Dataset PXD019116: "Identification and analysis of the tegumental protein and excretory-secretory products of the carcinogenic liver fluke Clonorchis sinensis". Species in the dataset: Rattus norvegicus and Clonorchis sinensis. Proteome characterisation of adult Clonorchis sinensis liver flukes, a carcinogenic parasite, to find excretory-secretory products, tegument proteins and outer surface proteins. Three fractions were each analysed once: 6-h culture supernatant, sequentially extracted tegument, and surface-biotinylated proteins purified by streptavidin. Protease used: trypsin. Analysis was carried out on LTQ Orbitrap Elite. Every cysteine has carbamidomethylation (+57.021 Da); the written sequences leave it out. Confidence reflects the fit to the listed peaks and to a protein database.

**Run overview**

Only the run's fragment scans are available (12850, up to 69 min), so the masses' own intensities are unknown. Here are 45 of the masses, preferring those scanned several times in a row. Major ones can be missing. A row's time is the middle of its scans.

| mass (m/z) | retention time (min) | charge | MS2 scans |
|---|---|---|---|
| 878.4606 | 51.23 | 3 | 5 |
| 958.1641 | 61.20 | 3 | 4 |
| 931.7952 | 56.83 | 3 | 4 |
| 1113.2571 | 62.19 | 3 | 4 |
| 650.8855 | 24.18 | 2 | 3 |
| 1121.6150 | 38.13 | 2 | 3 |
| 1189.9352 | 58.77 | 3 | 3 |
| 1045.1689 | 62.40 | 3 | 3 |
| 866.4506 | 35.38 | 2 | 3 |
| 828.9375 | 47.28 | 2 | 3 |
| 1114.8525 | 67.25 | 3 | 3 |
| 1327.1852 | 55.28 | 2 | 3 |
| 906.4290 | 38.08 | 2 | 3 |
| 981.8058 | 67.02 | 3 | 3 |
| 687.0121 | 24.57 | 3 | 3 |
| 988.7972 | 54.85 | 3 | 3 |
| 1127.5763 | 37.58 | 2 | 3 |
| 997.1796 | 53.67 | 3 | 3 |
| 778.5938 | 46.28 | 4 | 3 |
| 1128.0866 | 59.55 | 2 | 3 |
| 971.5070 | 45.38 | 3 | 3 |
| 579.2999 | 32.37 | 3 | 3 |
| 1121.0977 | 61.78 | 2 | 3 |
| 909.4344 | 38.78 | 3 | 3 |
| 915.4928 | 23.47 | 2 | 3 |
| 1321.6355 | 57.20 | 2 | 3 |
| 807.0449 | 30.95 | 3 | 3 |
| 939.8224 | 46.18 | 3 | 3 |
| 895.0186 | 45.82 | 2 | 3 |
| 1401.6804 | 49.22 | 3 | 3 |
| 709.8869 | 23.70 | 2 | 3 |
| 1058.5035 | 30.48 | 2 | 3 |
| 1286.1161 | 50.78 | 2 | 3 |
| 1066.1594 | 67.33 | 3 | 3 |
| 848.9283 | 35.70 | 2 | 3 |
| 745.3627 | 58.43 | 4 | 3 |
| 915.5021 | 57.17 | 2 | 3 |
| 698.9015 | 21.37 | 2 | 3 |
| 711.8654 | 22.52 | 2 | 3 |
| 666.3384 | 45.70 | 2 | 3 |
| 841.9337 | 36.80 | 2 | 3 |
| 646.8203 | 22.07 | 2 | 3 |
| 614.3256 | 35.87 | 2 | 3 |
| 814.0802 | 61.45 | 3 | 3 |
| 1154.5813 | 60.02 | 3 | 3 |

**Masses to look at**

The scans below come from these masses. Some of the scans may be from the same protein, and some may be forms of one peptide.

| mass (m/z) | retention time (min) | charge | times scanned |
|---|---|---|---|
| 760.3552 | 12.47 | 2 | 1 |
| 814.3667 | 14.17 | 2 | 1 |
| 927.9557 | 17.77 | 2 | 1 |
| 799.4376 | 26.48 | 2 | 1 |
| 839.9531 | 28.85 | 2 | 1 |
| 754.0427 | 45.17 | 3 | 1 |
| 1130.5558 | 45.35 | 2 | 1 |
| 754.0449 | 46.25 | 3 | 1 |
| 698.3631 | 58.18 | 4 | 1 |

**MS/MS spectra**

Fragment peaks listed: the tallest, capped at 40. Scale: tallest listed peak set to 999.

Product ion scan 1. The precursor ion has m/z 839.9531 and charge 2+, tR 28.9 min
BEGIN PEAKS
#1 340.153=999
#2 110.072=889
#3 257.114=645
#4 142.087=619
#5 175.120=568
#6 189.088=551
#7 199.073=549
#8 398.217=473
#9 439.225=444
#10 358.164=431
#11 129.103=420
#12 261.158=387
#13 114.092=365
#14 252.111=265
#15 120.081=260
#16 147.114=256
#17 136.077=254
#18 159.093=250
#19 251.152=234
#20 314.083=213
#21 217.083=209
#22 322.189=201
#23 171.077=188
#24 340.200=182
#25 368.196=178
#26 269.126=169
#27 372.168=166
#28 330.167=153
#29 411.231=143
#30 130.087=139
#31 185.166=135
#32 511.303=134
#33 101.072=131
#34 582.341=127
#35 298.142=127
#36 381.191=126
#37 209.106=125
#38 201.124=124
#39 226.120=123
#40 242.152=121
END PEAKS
Putative IDs: {"(ac)-VDTVLNNEGIALHNK": "99%"}
From: Golgi-associated plant pathoproteinsis- protein 1 (CSKR_106358, A0A8T1LZ94)
Peak identities: imm. H (110.072), a1 (114.092), y1-H2O (129.103), y1-NH3 (130.087), b1 (142.087), y1 (147.114), internal DT-CO (189.088), internal DT-H2O (199.073), internal TV (201.124), internal DT (217.083), internal GIA (242.152), internal LH (251.152), internal HN (252.111), b2 (257.114), y2 (261.158), internal ALH (322.189), a3 (330.167), b3-H2O (340.153), b3 (358.164), y3-NH3 (381.191), y3 (398.217), b4-H2O (439.225), y4 (511.303), y5 (582.341)

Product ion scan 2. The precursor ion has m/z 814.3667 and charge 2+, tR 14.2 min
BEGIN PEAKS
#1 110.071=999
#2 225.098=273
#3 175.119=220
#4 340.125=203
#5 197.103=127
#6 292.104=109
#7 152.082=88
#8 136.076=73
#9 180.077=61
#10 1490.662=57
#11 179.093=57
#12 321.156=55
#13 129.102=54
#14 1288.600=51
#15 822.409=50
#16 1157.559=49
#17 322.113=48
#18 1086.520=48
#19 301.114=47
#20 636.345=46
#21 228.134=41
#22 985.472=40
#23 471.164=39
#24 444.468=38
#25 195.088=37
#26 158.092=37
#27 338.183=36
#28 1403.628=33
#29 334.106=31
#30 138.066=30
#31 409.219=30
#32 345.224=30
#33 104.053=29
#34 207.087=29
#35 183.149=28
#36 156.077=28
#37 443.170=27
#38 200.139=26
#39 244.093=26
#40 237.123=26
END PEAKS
Putative IDs: {"HSDMATYGENLAYR": "99%"}
From: Golgi-associated plant pathoproteinsis- protein 1 (CSKR_106358, A0A8T1LZ94)
Peak identities: imm. M (104.053), imm. H (110.071), imm. Y (136.076), y1-NH3 (158.092), y1 (175.119), a2 (197.103), internal NL-CO (200.139), b2-H2O (207.087), b2 (225.098), internal NL (228.134), internal EN (244.093), internal GEN (301.114), y2-NH3 (321.156), b3-H2O (322.113), internal SDM (334.106), y2 (338.183), b3 (340.125), y3 (409.219), a4 (443.170), b4 (471.164), y5 (636.345), y7 (822.409), y8 (985.472), y9 (1086.520), y10 (1157.559), y11 (1288.600), y12 (1403.628), y13 (1490.662)

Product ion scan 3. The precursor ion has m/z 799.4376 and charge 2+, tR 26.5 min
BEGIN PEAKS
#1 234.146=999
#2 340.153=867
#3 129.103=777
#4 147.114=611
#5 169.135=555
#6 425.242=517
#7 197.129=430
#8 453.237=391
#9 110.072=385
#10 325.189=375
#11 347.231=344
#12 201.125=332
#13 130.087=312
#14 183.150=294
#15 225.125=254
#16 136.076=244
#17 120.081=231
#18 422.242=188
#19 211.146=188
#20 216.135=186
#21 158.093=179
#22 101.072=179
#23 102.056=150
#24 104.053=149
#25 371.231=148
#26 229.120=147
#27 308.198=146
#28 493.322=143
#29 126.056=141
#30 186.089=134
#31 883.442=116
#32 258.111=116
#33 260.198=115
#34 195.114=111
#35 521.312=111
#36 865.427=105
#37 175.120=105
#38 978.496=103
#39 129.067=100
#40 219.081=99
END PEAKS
Putative IDs: {"VPPLNVSGMSVEQLK": "90%"}
From: Troponin T (CLF_103762, H2KQE7)
Peak identities: imm. Q (101.072), imm. E (102.056), imm. M (104.053), y1-H2O (129.103), y1-NH3 (130.087), y1 (147.114), a2 (169.135), b2 (197.129), y2 (260.198), internal PPL (308.198), internal PLN (325.189), y3-NH3 (371.231), internal PPLN (422.242), b5 (521.312), y9 (978.496)

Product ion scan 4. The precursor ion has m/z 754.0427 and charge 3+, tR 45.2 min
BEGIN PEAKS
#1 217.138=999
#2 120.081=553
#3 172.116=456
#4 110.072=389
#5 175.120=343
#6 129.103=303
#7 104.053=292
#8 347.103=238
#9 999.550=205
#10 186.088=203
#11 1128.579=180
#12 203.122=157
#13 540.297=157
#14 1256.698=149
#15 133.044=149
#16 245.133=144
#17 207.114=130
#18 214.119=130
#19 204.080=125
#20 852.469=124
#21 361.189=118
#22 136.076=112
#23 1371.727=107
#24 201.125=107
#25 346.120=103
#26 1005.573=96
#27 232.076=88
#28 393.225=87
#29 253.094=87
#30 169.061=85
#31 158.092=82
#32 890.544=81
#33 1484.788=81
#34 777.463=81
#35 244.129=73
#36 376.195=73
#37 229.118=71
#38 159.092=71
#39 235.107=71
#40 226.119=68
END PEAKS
Putative IDs: {"MIGQCADLDKEFVNVFFAR": "99%"}
From: Prostaglandin-H2 D-isomerase (CLF_105838, G7YPH0)
Peak identities: imm. M (104.053), imm. F (120.081), imm. C(cam) (133.044), y1-NH3 (158.092), y1 (175.120), internal GQ (186.088), internal DL-CO (201.125), internal CA-CO (204.080), internal VN (214.119), a2 (217.138), internal DL (229.118), internal CA (232.076), internal DK (244.129), b2 (245.133), internal GQC (346.120), internal CAD (347.103), internal FVN (361.189), y3-NH3 (376.195), y3 (393.225), y4 (540.297), y7 (852.469), y8 (999.550), y9 (1128.579), y10 (1256.698), y11 (1371.727), y12 (1484.788)

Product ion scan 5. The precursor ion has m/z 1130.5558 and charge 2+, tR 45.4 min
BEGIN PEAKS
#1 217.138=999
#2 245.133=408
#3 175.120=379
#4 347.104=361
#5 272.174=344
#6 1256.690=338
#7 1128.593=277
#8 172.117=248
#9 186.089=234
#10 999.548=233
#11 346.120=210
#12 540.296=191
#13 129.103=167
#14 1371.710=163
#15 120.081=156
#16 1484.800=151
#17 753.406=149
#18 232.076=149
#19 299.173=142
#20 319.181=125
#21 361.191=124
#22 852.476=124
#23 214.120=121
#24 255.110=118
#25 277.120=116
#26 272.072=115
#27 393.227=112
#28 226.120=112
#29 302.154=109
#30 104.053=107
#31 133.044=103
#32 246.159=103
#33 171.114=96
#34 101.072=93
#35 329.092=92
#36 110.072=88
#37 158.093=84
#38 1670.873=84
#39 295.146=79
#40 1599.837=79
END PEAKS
The same neutral mass as scan 4, in a different charge state and at about the same time. Recurring here: that scan's y3, y4, y7, y8, y9, y10, y11 and y12.
Putative IDs: {"MIGQCADLDKEFVNVFFAR": "99%"}
From: Prostaglandin-H2 D-isomerase (CLF_105838, G7YPH0)
Peak identities: imm. Q (101.072), imm. M (104.053), imm. F (120.081), imm. C(cam) (133.044), y1-NH3 (158.093), internal IG (171.114), y1 (175.120), internal GQ (186.089), internal VN (214.120), a2 (217.138), internal CA (232.076), b2 (245.133), y2 (246.159), internal EF (277.120), internal FF (295.146), internal IGQ (299.173), b3 (302.154), internal GQC (346.120), internal CAD (347.104), internal FVN (361.191), y3 (393.227), y4 (540.296), y6 (753.406), y7 (852.476), y8 (999.548), y9 (1128.593), y10 (1256.690), y11 (1371.710), y12 (1484.800), y13 (1599.837), y14 (1670.873)

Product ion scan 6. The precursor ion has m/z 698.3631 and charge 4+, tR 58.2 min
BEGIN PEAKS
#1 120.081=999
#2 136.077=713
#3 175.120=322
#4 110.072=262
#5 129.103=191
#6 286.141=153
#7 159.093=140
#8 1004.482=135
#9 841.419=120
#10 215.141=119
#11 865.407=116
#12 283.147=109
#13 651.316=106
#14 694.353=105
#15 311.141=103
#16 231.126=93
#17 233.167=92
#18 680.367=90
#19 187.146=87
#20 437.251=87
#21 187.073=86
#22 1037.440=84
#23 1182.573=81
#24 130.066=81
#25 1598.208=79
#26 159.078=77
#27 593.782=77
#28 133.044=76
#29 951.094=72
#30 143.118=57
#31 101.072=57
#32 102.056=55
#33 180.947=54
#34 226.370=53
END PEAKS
Putative IDs: unassigned

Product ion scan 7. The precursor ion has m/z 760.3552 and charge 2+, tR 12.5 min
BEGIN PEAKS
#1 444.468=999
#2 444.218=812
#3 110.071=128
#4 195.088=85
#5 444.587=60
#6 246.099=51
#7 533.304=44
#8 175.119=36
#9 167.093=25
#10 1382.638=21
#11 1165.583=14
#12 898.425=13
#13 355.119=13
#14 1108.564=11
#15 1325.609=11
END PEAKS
Putative IDs: {"HGCGPLSYDSSLAR": "99%"}
From: Golgi-associated plant pathoproteinsis- protein 1 (CSKR_106358, A0A8T1LZ94)
Peak identities: imm. H (110.071), a2 (167.093), y1 (175.119), b2 (195.088), b3 (355.119), y5 (533.304), y8 (898.425), y10 (1108.564), y11 (1165.583), y12 (1325.609), y13 (1382.638)

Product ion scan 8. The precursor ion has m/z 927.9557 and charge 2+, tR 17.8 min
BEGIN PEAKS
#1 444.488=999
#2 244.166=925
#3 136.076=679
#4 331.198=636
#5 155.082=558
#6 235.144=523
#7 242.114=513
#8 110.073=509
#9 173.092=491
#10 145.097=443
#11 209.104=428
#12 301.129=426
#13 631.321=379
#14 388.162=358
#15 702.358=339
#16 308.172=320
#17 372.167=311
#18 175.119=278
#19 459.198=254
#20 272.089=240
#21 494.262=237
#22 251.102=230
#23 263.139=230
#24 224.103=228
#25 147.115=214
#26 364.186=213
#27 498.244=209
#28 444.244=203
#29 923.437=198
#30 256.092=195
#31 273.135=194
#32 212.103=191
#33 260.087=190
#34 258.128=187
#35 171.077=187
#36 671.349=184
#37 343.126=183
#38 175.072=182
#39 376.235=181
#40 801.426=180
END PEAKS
Putative IDs: {"ATSSDGTASYIVAHYSPK": "90%"}
From: Golgi-associated plant pathoproteinsis- protein 1 (CSKR_106358, A0A8T1LZ94)
Peak identities: imm. H (110.073), imm. Y (136.076), a2 (145.097), y1 (147.115), b2-H2O (155.082), b2 (173.092), internal SS (175.072), internal AH (209.104), b3-H2O (242.114), y2 (244.166), internal SY (251.102), internal SDG (260.087), internal HY-CO (273.135), internal HY (301.129), internal VAH (308.172), y3 (331.198), internal SYI (364.186), internal AHY (372.167), internal HYS (388.162), internal AHYS (459.198), y4 (494.262), y5 (631.321), y6 (702.358), y7 (801.426)

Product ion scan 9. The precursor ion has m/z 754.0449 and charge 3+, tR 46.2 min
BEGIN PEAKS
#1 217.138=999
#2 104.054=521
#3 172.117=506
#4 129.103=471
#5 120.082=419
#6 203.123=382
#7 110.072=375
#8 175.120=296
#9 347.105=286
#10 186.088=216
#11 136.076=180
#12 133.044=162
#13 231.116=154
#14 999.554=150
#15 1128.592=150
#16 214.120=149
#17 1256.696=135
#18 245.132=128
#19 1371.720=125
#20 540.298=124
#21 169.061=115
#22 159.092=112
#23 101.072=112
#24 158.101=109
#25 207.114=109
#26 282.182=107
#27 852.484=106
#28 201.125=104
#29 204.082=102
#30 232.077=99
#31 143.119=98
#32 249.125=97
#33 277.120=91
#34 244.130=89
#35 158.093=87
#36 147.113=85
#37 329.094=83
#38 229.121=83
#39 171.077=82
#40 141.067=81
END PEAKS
Same precursor as scan 4. The peaks in common include that scan's b2, y1, y4, y7, y8, y9, y10 and y11.
Putative IDs: {"MIGQCADLDKEFVNVFFAR": "90%"}
From: Prostaglandin-H2 D-isomerase (CLF_105838, G7YPH0)
Peak identities: imm. Q (101.072), imm. M (104.054), imm. F (120.082), imm. C(cam) (133.044), y1-NH3 (158.093), y1 (175.120), internal GQ (186.088), internal DL-CO (201.125), internal CA-CO (204.082), internal VN (214.120), a2 (217.138), internal DL (229.121), internal CA (232.077), internal DK (244.130), b2 (245.132), internal EF-CO (249.125), internal EF (277.120), internal CAD (347.105), y4 (540.298), y7 (852.484), y8 (999.554), y9 (1128.592), y10 (1256.696), y11 (1371.720)

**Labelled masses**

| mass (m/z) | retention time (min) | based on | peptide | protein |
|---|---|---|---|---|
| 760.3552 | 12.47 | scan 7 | HGCGPLSYDSSLAR | Golgi-associated plant pathoproteinsis- protein 1 (A0A8T1LZ94) |
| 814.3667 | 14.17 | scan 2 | HSDMATYGENLAYR | Golgi-associated plant pathoproteinsis- protein 1 (A0A8T1LZ94) |
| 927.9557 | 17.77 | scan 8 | ATSSDGTASYIVAHYSPK | Golgi-associated plant pathoproteinsis- protein 1 (A0A8T1LZ94) |
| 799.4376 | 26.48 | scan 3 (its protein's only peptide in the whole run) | VPPLNVSGMSVEQLK | Troponin T (H2KQE7) (rests on one peptide) |
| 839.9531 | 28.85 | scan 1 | (ac)-VDTVLNNEGIALHNK | Golgi-associated plant pathoproteinsis- protein 1 (A0A8T1LZ94) |
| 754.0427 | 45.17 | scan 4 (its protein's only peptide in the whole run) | MIGQCADLDKEFVNVFFAR | Prostaglandin-H2 D-isomerase (G7YPH0) (rests on one peptide) |
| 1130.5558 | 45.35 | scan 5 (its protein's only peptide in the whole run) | MIGQCADLDKEFVNVFFAR | Prostaglandin-H2 D-isomerase (G7YPH0) (rests on one peptide) |
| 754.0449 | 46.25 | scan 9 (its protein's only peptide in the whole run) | MIGQCADLDKEFVNVFFAR | Prostaglandin-H2 D-isomerase (G7YPH0) (rests on one peptide) |
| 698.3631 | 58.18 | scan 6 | unknown | - |

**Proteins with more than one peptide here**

- Scans 1, 2, 7 and 8: 4 peptides of Golgi-associated plant pathoproteinsis- protein 1 (CSKR_106358, A0A8T1LZ94). These scans cover residues 2-16, 21-34, 51-64 and 117-134 of its 223 residues.